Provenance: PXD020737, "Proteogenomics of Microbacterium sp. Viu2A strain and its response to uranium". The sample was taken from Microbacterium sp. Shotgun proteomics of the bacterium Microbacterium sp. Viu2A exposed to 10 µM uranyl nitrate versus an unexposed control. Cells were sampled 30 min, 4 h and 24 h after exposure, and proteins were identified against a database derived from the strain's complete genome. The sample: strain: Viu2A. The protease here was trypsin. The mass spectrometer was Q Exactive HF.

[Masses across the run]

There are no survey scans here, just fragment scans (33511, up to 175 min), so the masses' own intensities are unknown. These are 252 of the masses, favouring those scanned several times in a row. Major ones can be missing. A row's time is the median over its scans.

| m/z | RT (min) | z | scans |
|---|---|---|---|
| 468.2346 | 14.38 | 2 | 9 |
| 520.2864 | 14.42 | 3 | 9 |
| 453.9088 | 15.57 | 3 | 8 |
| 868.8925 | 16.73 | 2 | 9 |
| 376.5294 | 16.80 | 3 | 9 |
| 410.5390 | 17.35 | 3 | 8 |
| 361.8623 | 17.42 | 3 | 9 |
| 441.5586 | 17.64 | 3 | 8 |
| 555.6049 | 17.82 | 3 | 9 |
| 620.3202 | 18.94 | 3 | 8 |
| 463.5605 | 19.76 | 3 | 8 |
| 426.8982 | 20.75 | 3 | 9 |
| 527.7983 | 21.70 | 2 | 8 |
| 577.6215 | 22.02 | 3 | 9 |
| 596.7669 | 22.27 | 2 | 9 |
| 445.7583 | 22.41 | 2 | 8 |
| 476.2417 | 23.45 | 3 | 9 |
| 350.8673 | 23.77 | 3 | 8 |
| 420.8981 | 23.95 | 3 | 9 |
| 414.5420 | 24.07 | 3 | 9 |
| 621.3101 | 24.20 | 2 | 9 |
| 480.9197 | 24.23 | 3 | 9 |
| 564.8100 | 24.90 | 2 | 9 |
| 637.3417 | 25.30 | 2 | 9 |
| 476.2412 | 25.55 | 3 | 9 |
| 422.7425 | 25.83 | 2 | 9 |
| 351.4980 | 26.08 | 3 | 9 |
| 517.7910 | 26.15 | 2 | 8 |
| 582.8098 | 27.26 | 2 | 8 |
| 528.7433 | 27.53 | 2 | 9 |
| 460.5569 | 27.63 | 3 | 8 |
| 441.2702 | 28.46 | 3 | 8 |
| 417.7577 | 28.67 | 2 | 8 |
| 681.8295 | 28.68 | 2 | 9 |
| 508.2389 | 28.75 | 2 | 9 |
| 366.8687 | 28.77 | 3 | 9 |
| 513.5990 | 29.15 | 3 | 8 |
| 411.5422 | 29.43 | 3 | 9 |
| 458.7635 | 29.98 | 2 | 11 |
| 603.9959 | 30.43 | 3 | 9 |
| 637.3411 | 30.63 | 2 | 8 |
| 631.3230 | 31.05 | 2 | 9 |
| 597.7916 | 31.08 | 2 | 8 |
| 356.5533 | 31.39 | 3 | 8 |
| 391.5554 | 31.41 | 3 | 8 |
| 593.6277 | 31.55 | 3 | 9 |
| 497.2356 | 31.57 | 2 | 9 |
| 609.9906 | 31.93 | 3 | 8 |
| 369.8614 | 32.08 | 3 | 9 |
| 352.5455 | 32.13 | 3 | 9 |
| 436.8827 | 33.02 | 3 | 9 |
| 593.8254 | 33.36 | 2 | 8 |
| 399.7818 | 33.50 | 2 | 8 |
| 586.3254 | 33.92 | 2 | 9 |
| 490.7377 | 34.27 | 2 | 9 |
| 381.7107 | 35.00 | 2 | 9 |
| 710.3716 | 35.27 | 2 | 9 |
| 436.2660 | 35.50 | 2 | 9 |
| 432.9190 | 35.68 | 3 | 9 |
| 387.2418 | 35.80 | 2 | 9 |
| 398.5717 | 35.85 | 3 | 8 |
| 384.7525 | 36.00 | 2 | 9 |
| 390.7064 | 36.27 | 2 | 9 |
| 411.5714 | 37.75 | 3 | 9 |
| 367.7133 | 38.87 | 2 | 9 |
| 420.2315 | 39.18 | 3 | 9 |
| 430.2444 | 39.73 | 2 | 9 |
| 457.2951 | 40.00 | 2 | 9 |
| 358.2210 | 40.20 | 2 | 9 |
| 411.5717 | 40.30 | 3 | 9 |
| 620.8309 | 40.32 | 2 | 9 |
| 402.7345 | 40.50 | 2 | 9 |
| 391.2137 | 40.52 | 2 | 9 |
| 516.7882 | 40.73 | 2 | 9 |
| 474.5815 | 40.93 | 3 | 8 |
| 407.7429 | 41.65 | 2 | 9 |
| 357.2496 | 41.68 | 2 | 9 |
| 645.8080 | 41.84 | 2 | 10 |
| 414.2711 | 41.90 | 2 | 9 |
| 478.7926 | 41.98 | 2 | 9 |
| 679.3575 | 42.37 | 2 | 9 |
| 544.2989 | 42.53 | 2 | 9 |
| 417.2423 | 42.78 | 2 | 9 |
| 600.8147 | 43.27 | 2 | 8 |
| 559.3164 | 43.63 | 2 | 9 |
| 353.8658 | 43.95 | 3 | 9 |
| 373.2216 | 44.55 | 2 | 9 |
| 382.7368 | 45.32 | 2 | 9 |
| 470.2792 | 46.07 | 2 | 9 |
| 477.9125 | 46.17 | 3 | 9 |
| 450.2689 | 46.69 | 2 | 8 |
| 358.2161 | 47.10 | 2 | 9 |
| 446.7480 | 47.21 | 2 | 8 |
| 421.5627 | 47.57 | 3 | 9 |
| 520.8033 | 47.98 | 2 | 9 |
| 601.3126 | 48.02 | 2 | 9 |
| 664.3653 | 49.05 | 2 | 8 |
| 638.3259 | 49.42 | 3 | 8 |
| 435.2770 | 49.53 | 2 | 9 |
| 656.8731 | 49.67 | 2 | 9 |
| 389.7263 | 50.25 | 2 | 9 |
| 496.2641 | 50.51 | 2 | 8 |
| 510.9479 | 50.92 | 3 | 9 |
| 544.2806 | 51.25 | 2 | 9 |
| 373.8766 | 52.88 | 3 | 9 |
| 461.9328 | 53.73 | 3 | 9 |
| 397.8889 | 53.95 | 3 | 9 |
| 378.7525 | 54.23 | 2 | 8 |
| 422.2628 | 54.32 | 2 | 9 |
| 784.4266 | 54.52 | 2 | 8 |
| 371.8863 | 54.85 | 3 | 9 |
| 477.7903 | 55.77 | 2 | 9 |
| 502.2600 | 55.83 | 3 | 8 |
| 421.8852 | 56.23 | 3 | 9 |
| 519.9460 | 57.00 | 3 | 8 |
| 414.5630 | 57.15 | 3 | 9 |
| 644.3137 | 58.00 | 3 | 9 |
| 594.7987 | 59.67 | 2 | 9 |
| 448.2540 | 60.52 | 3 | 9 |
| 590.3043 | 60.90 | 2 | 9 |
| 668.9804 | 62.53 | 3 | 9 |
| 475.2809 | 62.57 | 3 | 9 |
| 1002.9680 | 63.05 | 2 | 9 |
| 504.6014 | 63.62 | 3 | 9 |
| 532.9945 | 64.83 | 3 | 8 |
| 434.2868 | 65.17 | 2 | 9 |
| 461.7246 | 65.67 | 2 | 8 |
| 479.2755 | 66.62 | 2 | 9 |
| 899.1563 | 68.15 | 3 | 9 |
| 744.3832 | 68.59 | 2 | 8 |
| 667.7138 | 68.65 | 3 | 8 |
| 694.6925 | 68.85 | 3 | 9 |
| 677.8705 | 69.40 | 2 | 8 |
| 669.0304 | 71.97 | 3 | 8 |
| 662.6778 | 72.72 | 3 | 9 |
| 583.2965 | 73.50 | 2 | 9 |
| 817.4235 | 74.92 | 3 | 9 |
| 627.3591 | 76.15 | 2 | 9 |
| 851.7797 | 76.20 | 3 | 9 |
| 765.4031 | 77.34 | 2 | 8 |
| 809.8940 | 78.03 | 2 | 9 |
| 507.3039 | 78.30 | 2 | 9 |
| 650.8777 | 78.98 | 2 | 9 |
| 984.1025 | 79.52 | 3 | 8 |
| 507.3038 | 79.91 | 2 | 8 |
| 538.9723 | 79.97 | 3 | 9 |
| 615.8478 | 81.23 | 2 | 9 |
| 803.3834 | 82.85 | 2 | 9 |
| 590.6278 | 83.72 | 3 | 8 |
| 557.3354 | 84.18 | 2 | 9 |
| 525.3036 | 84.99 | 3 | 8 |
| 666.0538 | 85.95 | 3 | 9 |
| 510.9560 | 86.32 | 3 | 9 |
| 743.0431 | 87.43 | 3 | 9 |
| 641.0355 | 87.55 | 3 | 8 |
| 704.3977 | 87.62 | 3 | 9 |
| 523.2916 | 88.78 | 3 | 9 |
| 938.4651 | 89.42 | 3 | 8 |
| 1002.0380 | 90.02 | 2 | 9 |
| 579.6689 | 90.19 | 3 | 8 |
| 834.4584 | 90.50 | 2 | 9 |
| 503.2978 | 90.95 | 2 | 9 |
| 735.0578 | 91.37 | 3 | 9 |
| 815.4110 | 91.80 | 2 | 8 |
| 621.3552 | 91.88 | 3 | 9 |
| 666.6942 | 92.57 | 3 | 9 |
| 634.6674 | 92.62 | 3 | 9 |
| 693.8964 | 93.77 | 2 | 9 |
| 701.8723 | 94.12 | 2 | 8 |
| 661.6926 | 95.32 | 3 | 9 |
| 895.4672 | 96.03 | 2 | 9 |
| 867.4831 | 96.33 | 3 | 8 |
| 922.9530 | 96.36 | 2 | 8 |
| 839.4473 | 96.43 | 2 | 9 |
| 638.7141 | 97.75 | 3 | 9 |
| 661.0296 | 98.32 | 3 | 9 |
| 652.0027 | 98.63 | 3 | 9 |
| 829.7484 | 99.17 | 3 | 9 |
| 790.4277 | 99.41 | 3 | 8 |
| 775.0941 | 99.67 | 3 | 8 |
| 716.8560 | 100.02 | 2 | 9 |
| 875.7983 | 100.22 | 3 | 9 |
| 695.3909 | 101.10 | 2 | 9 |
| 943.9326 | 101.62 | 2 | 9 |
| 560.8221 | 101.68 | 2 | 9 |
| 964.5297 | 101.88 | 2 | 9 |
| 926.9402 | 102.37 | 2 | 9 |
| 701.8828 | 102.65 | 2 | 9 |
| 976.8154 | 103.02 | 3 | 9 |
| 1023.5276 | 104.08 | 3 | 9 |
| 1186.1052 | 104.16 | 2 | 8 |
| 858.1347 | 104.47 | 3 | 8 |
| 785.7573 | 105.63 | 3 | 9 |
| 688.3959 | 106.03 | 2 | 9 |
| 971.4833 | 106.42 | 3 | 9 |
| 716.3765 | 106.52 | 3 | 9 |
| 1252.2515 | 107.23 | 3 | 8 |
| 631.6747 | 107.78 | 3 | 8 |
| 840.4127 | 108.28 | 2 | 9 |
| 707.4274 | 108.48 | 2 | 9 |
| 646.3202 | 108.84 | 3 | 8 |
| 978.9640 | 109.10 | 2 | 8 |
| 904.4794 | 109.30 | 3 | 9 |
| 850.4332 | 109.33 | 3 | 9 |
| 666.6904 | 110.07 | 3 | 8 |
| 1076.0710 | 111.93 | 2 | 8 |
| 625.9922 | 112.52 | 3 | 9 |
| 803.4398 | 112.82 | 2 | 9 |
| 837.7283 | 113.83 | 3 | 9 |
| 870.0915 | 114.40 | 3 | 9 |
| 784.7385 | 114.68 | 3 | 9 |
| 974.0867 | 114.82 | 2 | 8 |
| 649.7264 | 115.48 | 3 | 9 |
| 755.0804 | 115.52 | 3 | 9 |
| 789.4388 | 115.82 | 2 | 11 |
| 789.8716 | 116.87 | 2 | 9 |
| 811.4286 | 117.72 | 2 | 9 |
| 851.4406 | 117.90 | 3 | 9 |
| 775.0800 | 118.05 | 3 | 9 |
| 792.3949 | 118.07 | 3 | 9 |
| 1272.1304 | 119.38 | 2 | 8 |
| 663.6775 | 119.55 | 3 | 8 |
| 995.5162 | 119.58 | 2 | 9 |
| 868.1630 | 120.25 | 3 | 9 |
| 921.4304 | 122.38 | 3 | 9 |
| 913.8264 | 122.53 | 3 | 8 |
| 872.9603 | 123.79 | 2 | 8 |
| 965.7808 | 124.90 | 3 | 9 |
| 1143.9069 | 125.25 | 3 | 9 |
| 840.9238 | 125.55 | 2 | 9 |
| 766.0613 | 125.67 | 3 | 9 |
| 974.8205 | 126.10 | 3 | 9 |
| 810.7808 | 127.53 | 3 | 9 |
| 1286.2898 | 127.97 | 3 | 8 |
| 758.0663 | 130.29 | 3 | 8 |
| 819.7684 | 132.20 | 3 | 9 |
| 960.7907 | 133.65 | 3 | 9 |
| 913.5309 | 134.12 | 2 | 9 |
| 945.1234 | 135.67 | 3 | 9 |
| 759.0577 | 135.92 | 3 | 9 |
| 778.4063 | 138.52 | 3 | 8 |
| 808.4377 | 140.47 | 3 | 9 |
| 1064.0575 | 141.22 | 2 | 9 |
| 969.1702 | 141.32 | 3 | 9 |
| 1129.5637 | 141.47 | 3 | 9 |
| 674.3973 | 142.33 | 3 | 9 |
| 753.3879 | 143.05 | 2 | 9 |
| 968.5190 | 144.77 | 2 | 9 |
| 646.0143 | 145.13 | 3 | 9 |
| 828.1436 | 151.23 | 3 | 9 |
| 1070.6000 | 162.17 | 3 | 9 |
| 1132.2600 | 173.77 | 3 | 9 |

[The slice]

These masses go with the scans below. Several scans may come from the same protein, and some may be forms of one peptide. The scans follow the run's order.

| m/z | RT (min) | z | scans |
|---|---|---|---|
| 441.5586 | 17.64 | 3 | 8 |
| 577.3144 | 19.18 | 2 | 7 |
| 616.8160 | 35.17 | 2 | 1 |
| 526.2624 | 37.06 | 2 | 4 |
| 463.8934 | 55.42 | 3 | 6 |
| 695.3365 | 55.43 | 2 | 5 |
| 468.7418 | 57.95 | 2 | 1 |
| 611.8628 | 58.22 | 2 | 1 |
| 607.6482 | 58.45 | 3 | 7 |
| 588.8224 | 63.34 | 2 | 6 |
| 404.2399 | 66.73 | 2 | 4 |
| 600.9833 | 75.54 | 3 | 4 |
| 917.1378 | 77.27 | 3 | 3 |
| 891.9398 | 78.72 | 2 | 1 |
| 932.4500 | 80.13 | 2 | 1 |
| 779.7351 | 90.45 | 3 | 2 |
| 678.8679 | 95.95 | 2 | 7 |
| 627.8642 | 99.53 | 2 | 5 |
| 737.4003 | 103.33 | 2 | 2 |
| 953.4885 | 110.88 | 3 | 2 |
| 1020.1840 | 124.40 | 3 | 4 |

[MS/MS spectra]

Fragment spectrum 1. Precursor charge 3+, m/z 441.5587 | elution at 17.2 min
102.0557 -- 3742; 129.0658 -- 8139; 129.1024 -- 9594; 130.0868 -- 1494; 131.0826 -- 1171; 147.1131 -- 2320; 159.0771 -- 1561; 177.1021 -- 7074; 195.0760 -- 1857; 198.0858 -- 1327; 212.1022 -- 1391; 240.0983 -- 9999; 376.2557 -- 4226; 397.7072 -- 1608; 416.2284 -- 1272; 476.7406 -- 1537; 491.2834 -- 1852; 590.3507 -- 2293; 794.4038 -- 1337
Putative peptide: EQLGTGM[Oxidation]VDTKK (near certain, 99%)
Peak labels:
102.0557 -- 3742 a1; 129.0658 -- 8139 ?; 129.1024 -- 9594 y1-H2O; 130.0868 -- 1494 y1-NH3; 131.0826 -- 1171 GT-CO internal; 147.1131 -- 2320 y1; 159.0771 -- 1561 GT internal; 177.1021 -- 7074 ?; 195.0760 -- 1857 ?; 198.0858 -- 1327 ?; 212.1022 -- 1391 ?; 240.0983 -- 9999 b2-H2O; 376.2557 -- 4226 y3; 397.7072 -- 1608 y7(2+); 416.2284 -- 1272 ?; 476.7406 -- 1537 y9(2+); 491.2834 -- 1852 y4; 590.3507 -- 2293 y5; 794.4038 -- 1337 y7

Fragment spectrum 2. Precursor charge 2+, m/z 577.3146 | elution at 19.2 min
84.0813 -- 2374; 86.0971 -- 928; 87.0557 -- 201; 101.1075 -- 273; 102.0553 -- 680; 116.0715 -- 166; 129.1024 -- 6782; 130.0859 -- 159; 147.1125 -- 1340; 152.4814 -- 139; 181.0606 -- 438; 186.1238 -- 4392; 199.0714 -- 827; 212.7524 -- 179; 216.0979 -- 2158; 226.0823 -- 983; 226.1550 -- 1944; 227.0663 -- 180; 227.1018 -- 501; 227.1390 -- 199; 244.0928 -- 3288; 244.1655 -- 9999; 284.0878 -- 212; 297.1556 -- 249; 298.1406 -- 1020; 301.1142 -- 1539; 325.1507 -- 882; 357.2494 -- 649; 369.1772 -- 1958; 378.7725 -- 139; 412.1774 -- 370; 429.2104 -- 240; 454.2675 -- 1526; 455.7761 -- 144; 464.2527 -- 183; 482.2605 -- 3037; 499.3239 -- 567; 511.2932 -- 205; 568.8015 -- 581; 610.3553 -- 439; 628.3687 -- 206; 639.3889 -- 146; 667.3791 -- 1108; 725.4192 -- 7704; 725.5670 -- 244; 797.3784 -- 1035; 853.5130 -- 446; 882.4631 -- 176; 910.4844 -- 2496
Putative peptide: NEGKPEAALPK (near certain, 99%)
Peak labels:
84.0813 -- 2374 imm(K-NH3); 86.0971 -- 928 imm(L/I); 87.0557 -- 201 a1; 101.1075 -- 273 imm(K); 102.0553 -- 680 imm(E); 116.0715 -- 166 ?; 129.1024 -- 6782 y1-H2O; 130.0859 -- 159 y1-NH3; 147.1125 -- 1340 y1; 152.4814 -- 139 ?; 181.0606 -- 438 ?; 186.1238 -- 4392 GK internal; 199.0714 -- 827 ?; 212.7524 -- 179 ?; 216.0979 -- 2158 a2; 226.0823 -- 983 b2-H2O; 226.1550 -- 1944 y2-H2O; 227.0663 -- 180 b2-NH3; 227.1018 -- 501 PE internal; 227.1390 -- 199 y2-NH3; 244.0928 -- 3288 b2; 244.1655 -- 9999 y2; 284.0878 -- 212 b3-NH3; 297.1556 -- 249 ?; 298.1406 -- 1020 PEA internal; 301.1142 -- 1539 b3; 325.1507 -- 882 ?; 357.2494 -- 649 y3; 369.1772 -- 1958 PEAA internal; 378.7725 -- 139 ?; 412.1774 -- 370 ?; 429.2104 -- 240 b4; 454.2675 -- 1526 ?; 455.7761 -- 144 y9(2+); 464.2527 -- 183 ?; 482.2605 -- 3037 PEAAL internal; 499.3239 -- 567 y5; 511.2932 -- 205 ?; 568.8015 -- 581 precursor-NH3(2+); 610.3553 -- 439 y6-H2O; 628.3687 -- 206 y6; 639.3889 -- 146 ?; 667.3791 -- 1108 ?; 725.4192 -- 7704 y7; 725.5670 -- 244 ?; 797.3784 -- 1035 b8; 853.5130 -- 446 y8; 882.4631 -- 176 ?; 910.4844 -- 2496 ?

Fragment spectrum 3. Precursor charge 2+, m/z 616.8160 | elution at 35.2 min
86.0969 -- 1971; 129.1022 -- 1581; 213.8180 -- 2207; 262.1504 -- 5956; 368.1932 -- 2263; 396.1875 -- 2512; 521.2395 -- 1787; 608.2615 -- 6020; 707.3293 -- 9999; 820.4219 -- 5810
Putative peptide: LGGNALVSGSDSR (very likely, 90%)
Peak labels:
86.0969 -- 1971 imm(L/I); 129.1022 -- 1581 ?; 213.8180 -- 2207 ?; 262.1504 -- 5956 y2; 368.1932 -- 2263 ?; 396.1875 -- 2512 b5-NH3; 521.2395 -- 1787 ?; 608.2615 -- 6020 y6; 707.3293 -- 9999 y7; 820.4219 -- 5810 y8

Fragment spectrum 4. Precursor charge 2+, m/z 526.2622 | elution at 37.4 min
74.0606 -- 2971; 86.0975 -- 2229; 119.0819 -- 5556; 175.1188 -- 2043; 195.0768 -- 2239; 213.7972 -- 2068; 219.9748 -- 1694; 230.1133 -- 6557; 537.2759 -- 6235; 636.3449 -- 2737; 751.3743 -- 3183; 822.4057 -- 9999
Putative peptide: TQADVFGSAR (near certain, 99%)
Peak labels:
74.0606 -- 2971 a1; 86.0975 -- 2229 ?; 119.0819 -- 5556 ?; 175.1188 -- 2043 y1; 195.0768 -- 2239 ?; 213.7972 -- 2068 ?; 219.9748 -- 1694 ?; 230.1133 -- 6557 b2; 537.2759 -- 6235 y5; 636.3449 -- 2737 y6; 751.3743 -- 3183 y7; 822.4057 -- 9999 y8

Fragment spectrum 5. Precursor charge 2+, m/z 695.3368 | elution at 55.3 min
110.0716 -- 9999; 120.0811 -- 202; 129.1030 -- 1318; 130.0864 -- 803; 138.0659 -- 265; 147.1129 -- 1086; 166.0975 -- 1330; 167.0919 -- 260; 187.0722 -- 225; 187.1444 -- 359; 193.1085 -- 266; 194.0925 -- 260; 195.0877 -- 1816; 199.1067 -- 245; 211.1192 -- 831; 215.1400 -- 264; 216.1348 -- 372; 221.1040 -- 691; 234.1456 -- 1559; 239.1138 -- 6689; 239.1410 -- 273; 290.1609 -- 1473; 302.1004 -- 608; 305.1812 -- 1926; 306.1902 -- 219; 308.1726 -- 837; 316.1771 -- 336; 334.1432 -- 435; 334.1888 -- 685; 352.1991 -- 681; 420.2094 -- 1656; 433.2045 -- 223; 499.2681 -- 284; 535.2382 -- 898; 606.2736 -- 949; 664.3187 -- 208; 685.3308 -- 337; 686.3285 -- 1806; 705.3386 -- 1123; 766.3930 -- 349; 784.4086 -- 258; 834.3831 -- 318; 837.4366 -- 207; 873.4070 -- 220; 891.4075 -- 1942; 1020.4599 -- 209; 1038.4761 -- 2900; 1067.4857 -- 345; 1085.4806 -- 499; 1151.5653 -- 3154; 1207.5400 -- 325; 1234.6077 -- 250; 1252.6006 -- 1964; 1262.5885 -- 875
Putative peptide: HTIFGEVADDASK (near certain, 99%)
Peak labels:
110.0716 -- 9999 imm(H); 120.0811 -- 202 imm(F); 129.1030 -- 1318 y1-H2O; 130.0864 -- 803 y1-NH3; 138.0659 -- 265 ?; 147.1129 -- 1086 y1; 166.0975 -- 1330 ?; 167.0919 -- 260 ?; 187.0722 -- 225 GE internal; 187.1444 -- 359 TI-CO internal; 193.1085 -- 266 ?; 194.0925 -- 260 ?; 195.0877 -- 1816 ?; 199.1067 -- 245 ?; 211.1192 -- 831 a2; 215.1400 -- 264 TI internal; 216.1348 -- 372 y2-H2O; 221.1040 -- 691 b2-H2O; 234.1456 -- 1559 y2; 239.1138 -- 6689 b2; 239.1410 -- 273 ?; 290.1609 -- 1473 ?; 302.1004 -- 608 ADD internal; 305.1812 -- 1926 y3; 306.1902 -- 219 ?; 308.1726 -- 837 ?; 316.1771 -- 336 ?; 334.1432 -- 435 ?; 334.1888 -- 685 b3-H2O; 352.1991 -- 681 b3; 420.2094 -- 1656 y4; 433.2045 -- 223 ?; 499.2681 -- 284 b4; 535.2382 -- 898 y5; 606.2736 -- 949 y6; 664.3187 -- 208 ?; 685.3308 -- 337 b6; 686.3285 -- 1806 precursor-H2O(2+); 705.3386 -- 1123 y7; 766.3930 -- 349 b7-H2O; 784.4086 -- 258 b7; 834.3831 -- 318 y8; 837.4366 -- 207 b8-H2O; 873.4070 -- 220 y9-H2O; 891.4075 -- 1942 y9; 1020.4599 -- 209 y10-H2O; 1038.4761 -- 2900 y10; 1067.4857 -- 345 b10-H2O; 1085.4806 -- 499 b10; 1151.5653 -- 3154 y11; 1207.5400 -- 325 ?; 1234.6077 -- 250 y12-H2O; 1252.6006 -- 1964 y12; 1262.5885 -- 875 ?

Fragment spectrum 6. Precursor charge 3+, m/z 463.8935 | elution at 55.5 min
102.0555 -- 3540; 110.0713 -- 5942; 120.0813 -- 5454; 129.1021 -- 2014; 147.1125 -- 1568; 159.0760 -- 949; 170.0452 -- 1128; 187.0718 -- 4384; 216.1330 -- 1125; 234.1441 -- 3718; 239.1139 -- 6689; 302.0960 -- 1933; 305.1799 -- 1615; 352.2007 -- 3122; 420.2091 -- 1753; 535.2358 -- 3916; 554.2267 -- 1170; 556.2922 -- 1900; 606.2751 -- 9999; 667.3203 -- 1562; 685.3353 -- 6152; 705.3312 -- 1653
Same neutral mass as scan 5, in a different charge state and at about the same time. Shared peaks include that scan's b6, y1, y2, y3, y4, y5, y6 and y7.
Putative peptide: HTIFGEVADDASK (near certain, 99%)
Peak labels:
102.0555 -- 3540 imm(E); 110.0713 -- 5942 imm(H); 120.0813 -- 5454 imm(F); 129.1021 -- 2014 y1-H2O; 147.1125 -- 1568 y1; 159.0760 -- 949 AS internal; 170.0452 -- 1128 ?; 187.0718 -- 4384 GE internal; 216.1330 -- 1125 y2-H2O; 234.1441 -- 3718 y2; 239.1139 -- 6689 b2; 302.0960 -- 1933 ADD internal; 305.1799 -- 1615 y3; 352.2007 -- 3122 b3; 420.2091 -- 1753 y4; 535.2358 -- 3916 y5; 554.2267 -- 1170 ?; 556.2922 -- 1900 b5; 606.2751 -- 9999 y6; 667.3203 -- 1562 b6-H2O; 685.3353 -- 6152 b6; 705.3312 -- 1653 y7

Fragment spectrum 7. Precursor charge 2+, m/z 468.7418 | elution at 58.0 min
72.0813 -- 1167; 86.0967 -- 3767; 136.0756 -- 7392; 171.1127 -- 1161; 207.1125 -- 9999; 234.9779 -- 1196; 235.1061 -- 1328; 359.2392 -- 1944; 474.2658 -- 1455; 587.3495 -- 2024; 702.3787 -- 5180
Putative peptide: AYDLDLAR (near certain, 99%)
Peak labels:
72.0813 -- 1167 ?; 86.0967 -- 3767 imm(L/I); 136.0756 -- 7392 imm(Y); 171.1127 -- 1161 ?; 207.1125 -- 9999 a2; 234.9779 -- 1196 ?; 235.1061 -- 1328 b2; 359.2392 -- 1944 y3; 474.2658 -- 1455 y4; 587.3495 -- 2024 y5; 702.3787 -- 5180 y6

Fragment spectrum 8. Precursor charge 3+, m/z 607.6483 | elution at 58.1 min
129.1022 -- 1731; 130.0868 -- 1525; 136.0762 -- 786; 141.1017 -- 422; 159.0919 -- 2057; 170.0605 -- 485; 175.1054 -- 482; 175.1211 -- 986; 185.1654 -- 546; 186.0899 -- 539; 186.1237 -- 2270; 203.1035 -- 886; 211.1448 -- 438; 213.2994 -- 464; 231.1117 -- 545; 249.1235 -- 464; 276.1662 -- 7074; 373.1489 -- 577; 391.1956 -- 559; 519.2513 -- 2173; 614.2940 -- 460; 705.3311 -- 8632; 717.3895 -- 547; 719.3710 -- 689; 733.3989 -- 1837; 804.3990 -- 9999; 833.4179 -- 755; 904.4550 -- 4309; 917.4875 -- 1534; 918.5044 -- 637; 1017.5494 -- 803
Putative peptide: TTGKPAYNAIVWQDTR (near certain, 99%)
Peak labels:
129.1022 -- 1731 ?; 130.0868 -- 1525 ?; 136.0762 -- 786 imm(Y); 141.1017 -- 422 ?; 159.0919 -- 2057 imm(W); 170.0605 -- 485 ?; 175.1054 -- 482 a2; 175.1211 -- 986 y1; 185.1654 -- 546 ?; 186.0899 -- 539 NA internal; 186.1237 -- 2270 GK internal; 203.1035 -- 886 b2; 211.1448 -- 438 ?; 213.2994 -- 464 ?; 231.1117 -- 545 ?; 249.1235 -- 464 ?; 276.1662 -- 7074 y2; 373.1489 -- 577 ?; 391.1956 -- 559 y3; 519.2513 -- 2173 y4; 614.2940 -- 460 ?; 705.3311 -- 8632 y5; 717.3895 -- 547 ?; 719.3710 -- 689 b7; 733.3989 -- 1837 ?; 804.3990 -- 9999 y6; 833.4179 -- 755 b8; 904.4550 -- 4309 b9; 917.4875 -- 1534 y7; 918.5044 -- 637 ?; 1017.5494 -- 803 b10

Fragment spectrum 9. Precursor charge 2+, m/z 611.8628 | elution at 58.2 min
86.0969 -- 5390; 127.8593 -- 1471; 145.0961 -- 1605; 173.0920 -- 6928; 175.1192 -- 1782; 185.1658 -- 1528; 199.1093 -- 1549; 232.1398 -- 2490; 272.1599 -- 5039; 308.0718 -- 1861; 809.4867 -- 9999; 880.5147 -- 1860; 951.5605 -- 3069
Putative peptide: TAVAAPPVVIER (very likely, 90%)
Peak labels:
86.0969 -- 5390 imm(L/I); 127.8593 -- 1471 ?; 145.0961 -- 1605 a2; 173.0920 -- 6928 b2; 175.1192 -- 1782 y1; 185.1658 -- 1528 ?; 199.1093 -- 1549 ?; 232.1398 -- 2490 ?; 272.1599 -- 5039 b3; 308.0718 -- 1861 ?; 809.4867 -- 9999 y7; 880.5147 -- 1860 ?; 951.5605 -- 3069 y9

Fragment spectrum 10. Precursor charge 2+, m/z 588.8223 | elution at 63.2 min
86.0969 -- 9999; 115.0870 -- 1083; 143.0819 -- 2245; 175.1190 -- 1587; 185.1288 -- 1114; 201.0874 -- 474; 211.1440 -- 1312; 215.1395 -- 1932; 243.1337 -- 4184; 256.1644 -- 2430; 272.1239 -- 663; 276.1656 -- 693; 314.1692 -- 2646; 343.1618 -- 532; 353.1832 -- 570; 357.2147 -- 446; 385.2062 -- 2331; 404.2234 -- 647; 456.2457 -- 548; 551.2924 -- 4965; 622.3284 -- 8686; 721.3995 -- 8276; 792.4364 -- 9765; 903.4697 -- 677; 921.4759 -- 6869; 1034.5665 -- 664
Putative peptide: AALEAVAFQTR (near certain, 99%)
Peak labels:
86.0969 -- 9999 imm(L/I); 115.0870 -- 1083 a2; 143.0819 -- 2245 b2; 175.1190 -- 1587 y1; 185.1288 -- 1114 AL internal; 201.0874 -- 474 EA internal; 211.1440 -- 1312 ?; 215.1395 -- 1932 LE-CO internal; 243.1337 -- 4184 LE internal; 256.1644 -- 2430 b3; 272.1239 -- 663 ?; 276.1656 -- 693 y2; 314.1692 -- 2646 ALE internal; 343.1618 -- 532 ?; 353.1832 -- 570 ?; 357.2147 -- 446 a4; 385.2062 -- 2331 b4; 404.2234 -- 647 y3; 456.2457 -- 548 b5; 551.2924 -- 4965 y4; 622.3284 -- 8686 y5; 721.3995 -- 8276 y6; 792.4364 -- 9765 y7; 903.4697 -- 677 y8-H2O; 921.4759 -- 6869 y8; 1034.5665 -- 664 y9

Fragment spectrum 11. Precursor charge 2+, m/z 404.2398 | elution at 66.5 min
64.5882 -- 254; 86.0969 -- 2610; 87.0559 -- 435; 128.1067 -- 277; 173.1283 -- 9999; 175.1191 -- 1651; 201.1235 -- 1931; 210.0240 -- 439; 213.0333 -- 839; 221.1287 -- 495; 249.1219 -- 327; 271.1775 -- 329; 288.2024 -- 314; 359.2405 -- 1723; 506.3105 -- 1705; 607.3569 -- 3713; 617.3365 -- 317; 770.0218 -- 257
Putative peptide: SLTFALR (near certain, 99%)
Peak labels:
64.5882 -- 254 ?; 86.0969 -- 2610 imm(L/I); 87.0559 -- 435 ?; 128.1067 -- 277 ?; 173.1283 -- 9999 a2; 175.1191 -- 1651 y1; 201.1235 -- 1931 b2; 210.0240 -- 439 ?; 213.0333 -- 839 ?; 221.1287 -- 495 TF-CO internal; 249.1219 -- 327 TF internal; 271.1775 -- 329 y2-NH3; 288.2024 -- 314 y2; 359.2405 -- 1723 y3; 506.3105 -- 1705 y4; 607.3569 -- 3713 y5; 617.3365 -- 317 ?; 770.0218 -- 257 ?

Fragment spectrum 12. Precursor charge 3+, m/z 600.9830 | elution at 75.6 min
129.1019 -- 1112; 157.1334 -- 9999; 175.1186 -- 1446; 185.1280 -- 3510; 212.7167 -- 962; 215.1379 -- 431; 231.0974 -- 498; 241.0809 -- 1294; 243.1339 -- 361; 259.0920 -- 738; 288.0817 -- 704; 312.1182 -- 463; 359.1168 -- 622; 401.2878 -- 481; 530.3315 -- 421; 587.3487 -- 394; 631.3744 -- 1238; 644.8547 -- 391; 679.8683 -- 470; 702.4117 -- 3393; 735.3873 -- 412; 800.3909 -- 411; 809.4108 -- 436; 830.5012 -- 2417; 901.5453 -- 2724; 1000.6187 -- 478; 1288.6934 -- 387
Putative peptide: ALEEADGDVAKATEILR (near certain, 99%)
Peak labels:
129.1019 -- 1112 ?; 157.1334 -- 9999 a2; 175.1186 -- 1446 y1; 185.1280 -- 3510 b2; 212.7167 -- 962 ?; 215.1379 -- 431 LE-CO internal; 231.0974 -- 498 TE internal; 241.0809 -- 1294 EE-H2O internal; 243.1339 -- 361 LE internal; 259.0920 -- 738 EE internal; 288.0817 -- 704 DGD internal; 312.1182 -- 463 ?; 359.1168 -- 622 ADGD internal; 401.2878 -- 481 y3; 530.3315 -- 421 y4; 587.3487 -- 394 ?; 631.3744 -- 1238 y5; 644.8547 -- 391 ?; 679.8683 -- 470 y13(2+); 702.4117 -- 3393 y6; 735.3873 -- 412 y14-H2O(2+); 800.3909 -- 411 y15-NH3(2+); 809.4108 -- 436 ?; 830.5012 -- 2417 y7; 901.5453 -- 2724 y8; 1000.6187 -- 478 y9; 1288.6934 -- 387 ?

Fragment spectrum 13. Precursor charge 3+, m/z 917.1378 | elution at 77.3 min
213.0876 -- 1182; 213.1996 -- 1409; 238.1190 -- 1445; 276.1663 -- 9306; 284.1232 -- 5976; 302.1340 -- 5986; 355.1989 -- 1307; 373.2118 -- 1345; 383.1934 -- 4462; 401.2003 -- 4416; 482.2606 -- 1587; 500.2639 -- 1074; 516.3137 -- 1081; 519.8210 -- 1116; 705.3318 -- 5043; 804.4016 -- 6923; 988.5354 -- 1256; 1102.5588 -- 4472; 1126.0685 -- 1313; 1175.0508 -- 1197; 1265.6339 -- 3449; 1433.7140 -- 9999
Compared with scan 8, this peptide measures about 928.47 Da heavier. The peaks in common include that scan's y2, y5 and y6.
Putative peptide: ETAVVWDKTTGKPAYNAIVWQDTR (very likely, 90%)
Peak labels:
213.0876 -- 1182 b2-H2O; 213.1996 -- 1409 ?; 238.1190 -- 1445 ?; 276.1663 -- 9306 y2; 284.1232 -- 5976 b3-H2O; 302.1340 -- 5986 b3; 355.1989 -- 1307 ?; 373.2118 -- 1345 ?; 383.1934 -- 4462 b4-H2O; 401.2003 -- 4416 b4; 482.2606 -- 1587 b5-H2O; 500.2639 -- 1074 b5; 516.3137 -- 1081 ?; 519.8210 -- 1116 ?; 705.3318 -- 5043 y5; 804.4016 -- 6923 y6; 988.5354 -- 1256 y8; 1102.5588 -- 4472 y9; 1126.0685 -- 1313 ?; 1175.0508 -- 1197 ?; 1265.6339 -- 3449 y10; 1433.7140 -- 9999 y12

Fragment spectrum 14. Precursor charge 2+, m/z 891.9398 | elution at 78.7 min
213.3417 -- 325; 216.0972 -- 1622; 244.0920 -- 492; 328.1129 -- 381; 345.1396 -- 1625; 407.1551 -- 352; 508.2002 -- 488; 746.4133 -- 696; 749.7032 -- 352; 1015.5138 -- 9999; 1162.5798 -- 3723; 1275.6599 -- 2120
Putative peptide: TNEYLFPGDVAAQTTR (very likely, 90%)
Peak labels:
213.3417 -- 325 ?; 216.0972 -- 1622 b2; 244.0920 -- 492 NE internal; 328.1129 -- 381 b3-NH3; 345.1396 -- 1625 b3; 407.1551 -- 352 NEY internal; 508.2002 -- 488 b4; 746.4133 -- 696 y7; 749.7032 -- 352 ?; 1015.5138 -- 9999 y10; 1162.5798 -- 3723 y11; 1275.6599 -- 2120 y12

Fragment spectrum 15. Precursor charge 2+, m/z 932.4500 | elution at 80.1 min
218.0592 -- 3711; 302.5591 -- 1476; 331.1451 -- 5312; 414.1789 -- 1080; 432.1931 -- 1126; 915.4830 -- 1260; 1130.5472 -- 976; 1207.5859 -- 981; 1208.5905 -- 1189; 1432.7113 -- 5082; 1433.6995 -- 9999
Putative peptide: C[Carbamidomethyl]GLTPQYEQLEELQR (very likely, 90%)
Peak labels:
218.0592 -- 3711 b2; 302.5591 -- 1476 ?; 331.1451 -- 5312 b3; 414.1789 -- 1080 b4-H2O; 432.1931 -- 1126 b4; 915.4830 -- 1260 y7; 1130.5472 -- 976 ?; 1207.5859 -- 981 y9; 1208.5905 -- 1189 y9 M+1; 1432.7113 -- 5082 y11; 1433.6995 -- 9999 ?

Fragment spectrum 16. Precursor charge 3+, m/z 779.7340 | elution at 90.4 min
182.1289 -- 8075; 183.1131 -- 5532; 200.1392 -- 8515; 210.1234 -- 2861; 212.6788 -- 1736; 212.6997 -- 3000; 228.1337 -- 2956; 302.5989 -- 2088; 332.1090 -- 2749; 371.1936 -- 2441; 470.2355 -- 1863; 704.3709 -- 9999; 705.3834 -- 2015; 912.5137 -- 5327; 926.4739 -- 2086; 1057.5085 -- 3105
Putative peptide: QVLGATFLREEPYEPPTRFS (toss-up, 60%); anything else (toss-up, 40%)
Peak labels:
182.1289 -- 8075 ?; 183.1131 -- 5532 ?; 200.1392 -- 8515 a2; 210.1234 -- 2861 b2-H2O; 212.6788 -- 1736 ?; 212.6997 -- 3000 ?; 228.1337 -- 2956 b2; 302.5989 -- 2088 ?; 332.1090 -- 2749 ?; 371.1936 -- 2441 ?; 470.2355 -- 1863 ?; 704.3709 -- 9999 y6; 705.3834 -- 2015 ?; 912.5137 -- 5327 ?; 926.4739 -- 2086 ?; 1057.5085 -- 3105 ?

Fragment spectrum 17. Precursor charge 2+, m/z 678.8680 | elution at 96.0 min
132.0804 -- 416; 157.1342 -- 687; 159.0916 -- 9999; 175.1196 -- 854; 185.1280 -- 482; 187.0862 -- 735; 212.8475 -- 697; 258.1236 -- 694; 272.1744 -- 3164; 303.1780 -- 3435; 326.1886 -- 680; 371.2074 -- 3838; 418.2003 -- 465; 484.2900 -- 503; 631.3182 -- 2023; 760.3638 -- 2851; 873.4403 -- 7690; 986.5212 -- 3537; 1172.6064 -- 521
Putative peptide: IAWILENVDGAR (near certain, 99%)
Peak labels:
132.0804 -- 416 ?; 157.1342 -- 687 a2; 159.0916 -- 9999 imm(W); 175.1196 -- 854 y1; 185.1280 -- 482 b2; 187.0862 -- 735 ?; 212.8475 -- 697 ?; 258.1236 -- 694 AW internal; 272.1744 -- 3164 ?; 303.1780 -- 3435 y3; 326.1886 -- 680 ?; 371.2074 -- 3838 b3; 418.2003 -- 465 y4; 484.2900 -- 503 b4; 631.3182 -- 2023 y6; 760.3638 -- 2851 y7; 873.4403 -- 7690 y8; 986.5212 -- 3537 y9; 1172.6064 -- 521 y10

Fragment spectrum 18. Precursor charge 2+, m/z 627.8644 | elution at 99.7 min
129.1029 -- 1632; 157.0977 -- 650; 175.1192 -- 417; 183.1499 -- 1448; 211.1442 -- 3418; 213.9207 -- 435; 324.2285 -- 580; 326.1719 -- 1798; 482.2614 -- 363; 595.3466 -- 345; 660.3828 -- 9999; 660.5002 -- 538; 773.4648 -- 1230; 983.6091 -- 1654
Putative peptide: GVDPLIPFVAAR (very likely, 90%)
Peak labels:
129.1029 -- 1632 a2; 157.0977 -- 650 b2; 175.1192 -- 417 y1; 183.1499 -- 1448 PL-CO internal; 211.1442 -- 3418 PL internal; 213.9207 -- 435 ?; 324.2285 -- 580 PLI internal; 326.1719 -- 1798 DPL internal; 482.2614 -- 363 b5; 595.3466 -- 345 b6; 660.3828 -- 9999 y6; 660.5002 -- 538 ?; 773.4648 -- 1230 y7; 983.6091 -- 1654 y9

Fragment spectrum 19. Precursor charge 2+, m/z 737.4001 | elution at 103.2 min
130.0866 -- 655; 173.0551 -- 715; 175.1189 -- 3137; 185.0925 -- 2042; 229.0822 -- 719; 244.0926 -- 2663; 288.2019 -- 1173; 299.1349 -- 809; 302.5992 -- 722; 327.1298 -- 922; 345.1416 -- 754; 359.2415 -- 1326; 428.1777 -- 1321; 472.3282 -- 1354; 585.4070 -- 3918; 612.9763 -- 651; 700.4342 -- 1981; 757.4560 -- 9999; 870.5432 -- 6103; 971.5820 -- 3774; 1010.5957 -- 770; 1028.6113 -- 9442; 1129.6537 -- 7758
Putative peptide: GDATTGTLGDILALR (near certain, 99%)
Peak labels:
130.0866 -- 655 ?; 173.0551 -- 715 b2; 175.1189 -- 3137 y1; 185.0925 -- 2042 ?; 229.0822 -- 719 ?; 244.0926 -- 2663 b3; 288.2019 -- 1173 y2; 299.1349 -- 809 ?; 302.5992 -- 722 ?; 327.1298 -- 922 b4-H2O; 345.1416 -- 754 b4; 359.2415 -- 1326 y3; 428.1777 -- 1321 b5-H2O; 472.3282 -- 1354 y4; 585.4070 -- 3918 y5; 612.9763 -- 651 ?; 700.4342 -- 1981 y6; 757.4560 -- 9999 y7; 870.5432 -- 6103 y8; 971.5820 -- 3774 y9; 1010.5957 -- 770 y10-H2O; 1028.6113 -- 9442 y10; 1129.6537 -- 7758 y11

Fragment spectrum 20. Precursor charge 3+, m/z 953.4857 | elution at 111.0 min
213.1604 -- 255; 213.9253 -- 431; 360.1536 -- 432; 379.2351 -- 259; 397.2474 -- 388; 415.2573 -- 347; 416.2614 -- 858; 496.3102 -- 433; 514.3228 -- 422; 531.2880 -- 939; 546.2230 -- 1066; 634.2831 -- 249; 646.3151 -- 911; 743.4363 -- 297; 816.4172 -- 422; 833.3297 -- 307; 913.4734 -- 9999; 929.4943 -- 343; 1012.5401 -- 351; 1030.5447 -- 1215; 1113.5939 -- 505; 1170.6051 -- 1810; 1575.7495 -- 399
Putative peptide: LVTTVTQGETPFDGEIGSLPAVDDLQR (near certain, 99%)
Peak labels:
213.1604 -- 255 b2; 213.9253 -- 431 ?; 360.1536 -- 432 PFD internal; 379.2351 -- 259 ?; 397.2474 -- 388 b4-H2O; 415.2573 -- 347 b4; 416.2614 -- 858 y3; 496.3102 -- 433 b5-H2O; 514.3228 -- 422 b5; 531.2880 -- 939 y4; 546.2230 -- 1066 PFDGE internal; 634.2831 -- 249 ?; 646.3151 -- 911 y5; 743.4363 -- 297 b7; 816.4172 -- 422 y7; 833.3297 -- 307 ?; 913.4734 -- 9999 y8; 929.4943 -- 343 b9; 1012.5401 -- 351 b10-H2O; 1030.5447 -- 1215 b10; 1113.5939 -- 505 y10; 1170.6051 -- 1810 y11; 1575.7495 -- 399 b15

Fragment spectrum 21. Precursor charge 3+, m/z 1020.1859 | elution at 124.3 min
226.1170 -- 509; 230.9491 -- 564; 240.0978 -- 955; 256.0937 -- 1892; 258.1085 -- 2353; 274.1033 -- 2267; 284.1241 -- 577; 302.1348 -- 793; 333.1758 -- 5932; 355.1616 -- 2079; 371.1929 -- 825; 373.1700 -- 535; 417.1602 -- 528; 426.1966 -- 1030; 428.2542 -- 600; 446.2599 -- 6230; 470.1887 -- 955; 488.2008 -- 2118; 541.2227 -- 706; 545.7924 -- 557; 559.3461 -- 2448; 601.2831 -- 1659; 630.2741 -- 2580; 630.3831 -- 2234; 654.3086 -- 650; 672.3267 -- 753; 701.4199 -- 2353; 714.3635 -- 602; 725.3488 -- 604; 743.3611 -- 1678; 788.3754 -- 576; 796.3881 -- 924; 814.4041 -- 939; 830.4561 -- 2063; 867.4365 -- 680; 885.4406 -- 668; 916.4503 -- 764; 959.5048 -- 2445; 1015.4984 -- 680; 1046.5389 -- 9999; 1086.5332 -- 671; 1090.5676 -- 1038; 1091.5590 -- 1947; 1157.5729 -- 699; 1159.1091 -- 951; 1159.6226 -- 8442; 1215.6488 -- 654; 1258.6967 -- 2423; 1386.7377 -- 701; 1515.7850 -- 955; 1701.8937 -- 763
Putative peptide: ADSVDAALAATAGDKSVEQVISEEAAIIGEK (near certain, 99%)
Peak labels:
226.1170 -- 509 ?; 230.9491 -- 564 ?; 240.0978 -- 955 EQ-H2O internal; 256.0937 -- 1892 b3-H2O; 258.1085 -- 2353 EQ internal; 274.1033 -- 2267 b3; 284.1241 -- 577 DSV-H2O internal; 302.1348 -- 793 DSV internal; 333.1758 -- 5932 y3; 355.1616 -- 2079 b4-H2O; 371.1929 -- 825 DAAL internal; 373.1700 -- 535 b4; 417.1602 -- 528 DSVD internal; 426.1966 -- 1030 ?; 428.2542 -- 600 y4-H2O; 446.2599 -- 6230 y4; 470.1887 -- 955 b5-H2O; 488.2008 -- 2118 b5; 541.2227 -- 706 b6-H2O; 545.7924 -- 557 ?; 559.3461 -- 2448 y5; 601.2831 -- 1659 ?; 630.2741 -- 2580 b7; 630.3831 -- 2234 y6; 654.3086 -- 650 ?; 672.3267 -- 753 ?; 701.4199 -- 2353 y7; 714.3635 -- 602 ?; 725.3488 -- 604 b8-H2O; 743.3611 -- 1678 b8; 788.3754 -- 576 ?; 796.3881 -- 924 b9-H2O; 814.4041 -- 939 b9; 830.4561 -- 2063 y8; 867.4365 -- 680 b10-H2O; 885.4406 -- 668 b10; 916.4503 -- 764 ?; 959.5048 -- 2445 y9; 1015.4984 -- 680 ?; 1046.5389 -- 9999 y10; 1086.5332 -- 671 ?; 1090.5676 -- 1038 ?; 1091.5590 -- 1947 ?; 1157.5729 -- 699 ?; 1159.1091 -- 951 ?; 1159.6226 -- 8442 y11; 1215.6488 -- 654 ?; 1258.6967 -- 2423 y12; 1386.7377 -- 701 y13; 1515.7850 -- 955 y14; 1701.8937 -- 763 y16

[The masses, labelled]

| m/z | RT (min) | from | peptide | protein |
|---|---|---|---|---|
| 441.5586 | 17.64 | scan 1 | EQLGTGM[Oxidation]VDTKK | tsf |
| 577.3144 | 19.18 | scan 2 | NEGKPEAALPK | tsf |
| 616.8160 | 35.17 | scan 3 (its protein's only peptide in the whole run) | LGGNALVSGSDSR | flgK (rests on one peptide) |
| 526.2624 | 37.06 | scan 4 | TQADVFGSAR | dnaX |
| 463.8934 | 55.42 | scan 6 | HTIFGEVADDASK | Peptidyl-prolyl cis-trans isomerase (A0A4Y4B4N0) |
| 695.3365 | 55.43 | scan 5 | HTIFGEVADDASK | Peptidyl-prolyl cis-trans isomerase (A0A4Y4B4N0) |
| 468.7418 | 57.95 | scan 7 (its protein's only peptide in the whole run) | AYDLDLAR | DUF4032 domain-containing protein (A0AAJ5V9S2) (rests on one peptide) |
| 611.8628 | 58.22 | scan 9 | TAVAAPPVVIER | dnaX |
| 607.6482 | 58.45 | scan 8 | TTGKPAYNAIVWQDTR | glpK |
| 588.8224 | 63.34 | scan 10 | AALEAVAFQTR | glpK |
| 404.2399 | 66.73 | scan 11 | SLTFALR | pheT |
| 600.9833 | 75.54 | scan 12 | ALEEADGDVAKATEILR | tsf |
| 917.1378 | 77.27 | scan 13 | ETAVVWDKTTGKPAYNAIVWQDTR | glpK |
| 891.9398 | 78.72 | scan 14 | TNEYLFPGDVAAQTTR | RidA family protein (A0ACD4B9K1) |
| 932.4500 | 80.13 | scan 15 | C[Carbamidomethyl]GLTPQYEQLEELQR | Glutathione peroxidase (A0ACD4BAW9) |
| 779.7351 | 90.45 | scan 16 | QVLGATFLREEPYEPPTRFS (uncertain) | dnaX, if the peptide is right |
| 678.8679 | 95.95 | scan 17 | IAWILENVDGAR | glpK |
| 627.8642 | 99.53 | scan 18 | GVDPLIPFVAAR | pheT |
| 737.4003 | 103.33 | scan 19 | GDATTGTLGDILALR | Fumarylacetoacetate hydrolase family protein (A0AAJ5VD74) |
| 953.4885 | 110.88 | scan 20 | LVTTVTQGETPFDGEIGSLPAVDDLQR | Fumarylacetoacetate hydrolase family protein (A0AAJ5VD74) |
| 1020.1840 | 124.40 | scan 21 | ADSVDAALAATAGDKSVEQVISEEAAIIGEK | tsf |

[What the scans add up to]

- Scans 1, 2, 12 and 21: 4 peptides of Translation elongation factor Ts (tsf, A0ACD4B1G6, Microbacterium maritypicum). These scans cover residues 14-42, 105-135 and 216-226 of its 275 residues.
- Scans 4 and 9: 2 peptides of DNA polymerase III subunit gamma/tau (dnaX, A0A4Y4B545, Microbacterium maritypicum). These scans cover residues 327-336 and 715-726 of its 762 residues. Scan 16 may belong here too.
- Scans 8, 10, 13 and 17: 4 peptides of Glycerol kinase (glpK, A0AAD4A061, Microbacterium maritypicum). These scans cover residues 83-106, 140-151 and 381-391 of its 504 residues.
- Scans 11 and 18: 2 peptides of Phenylalanine--tRNA ligase beta subunit (pheT, A0AAD3X3G0, Microbacterium maritypicum). These scans cover residues 378-389 and 796-802 of its 836 residues.
- Scans 19 and 20: 2 peptides of Fumarylacetoacetate hydrolase family protein (PWF71_04960, A0AAJ5VD74, Microbacterium maritypicum). These scans cover residues 232-258 and 367-381 of its 511 residues.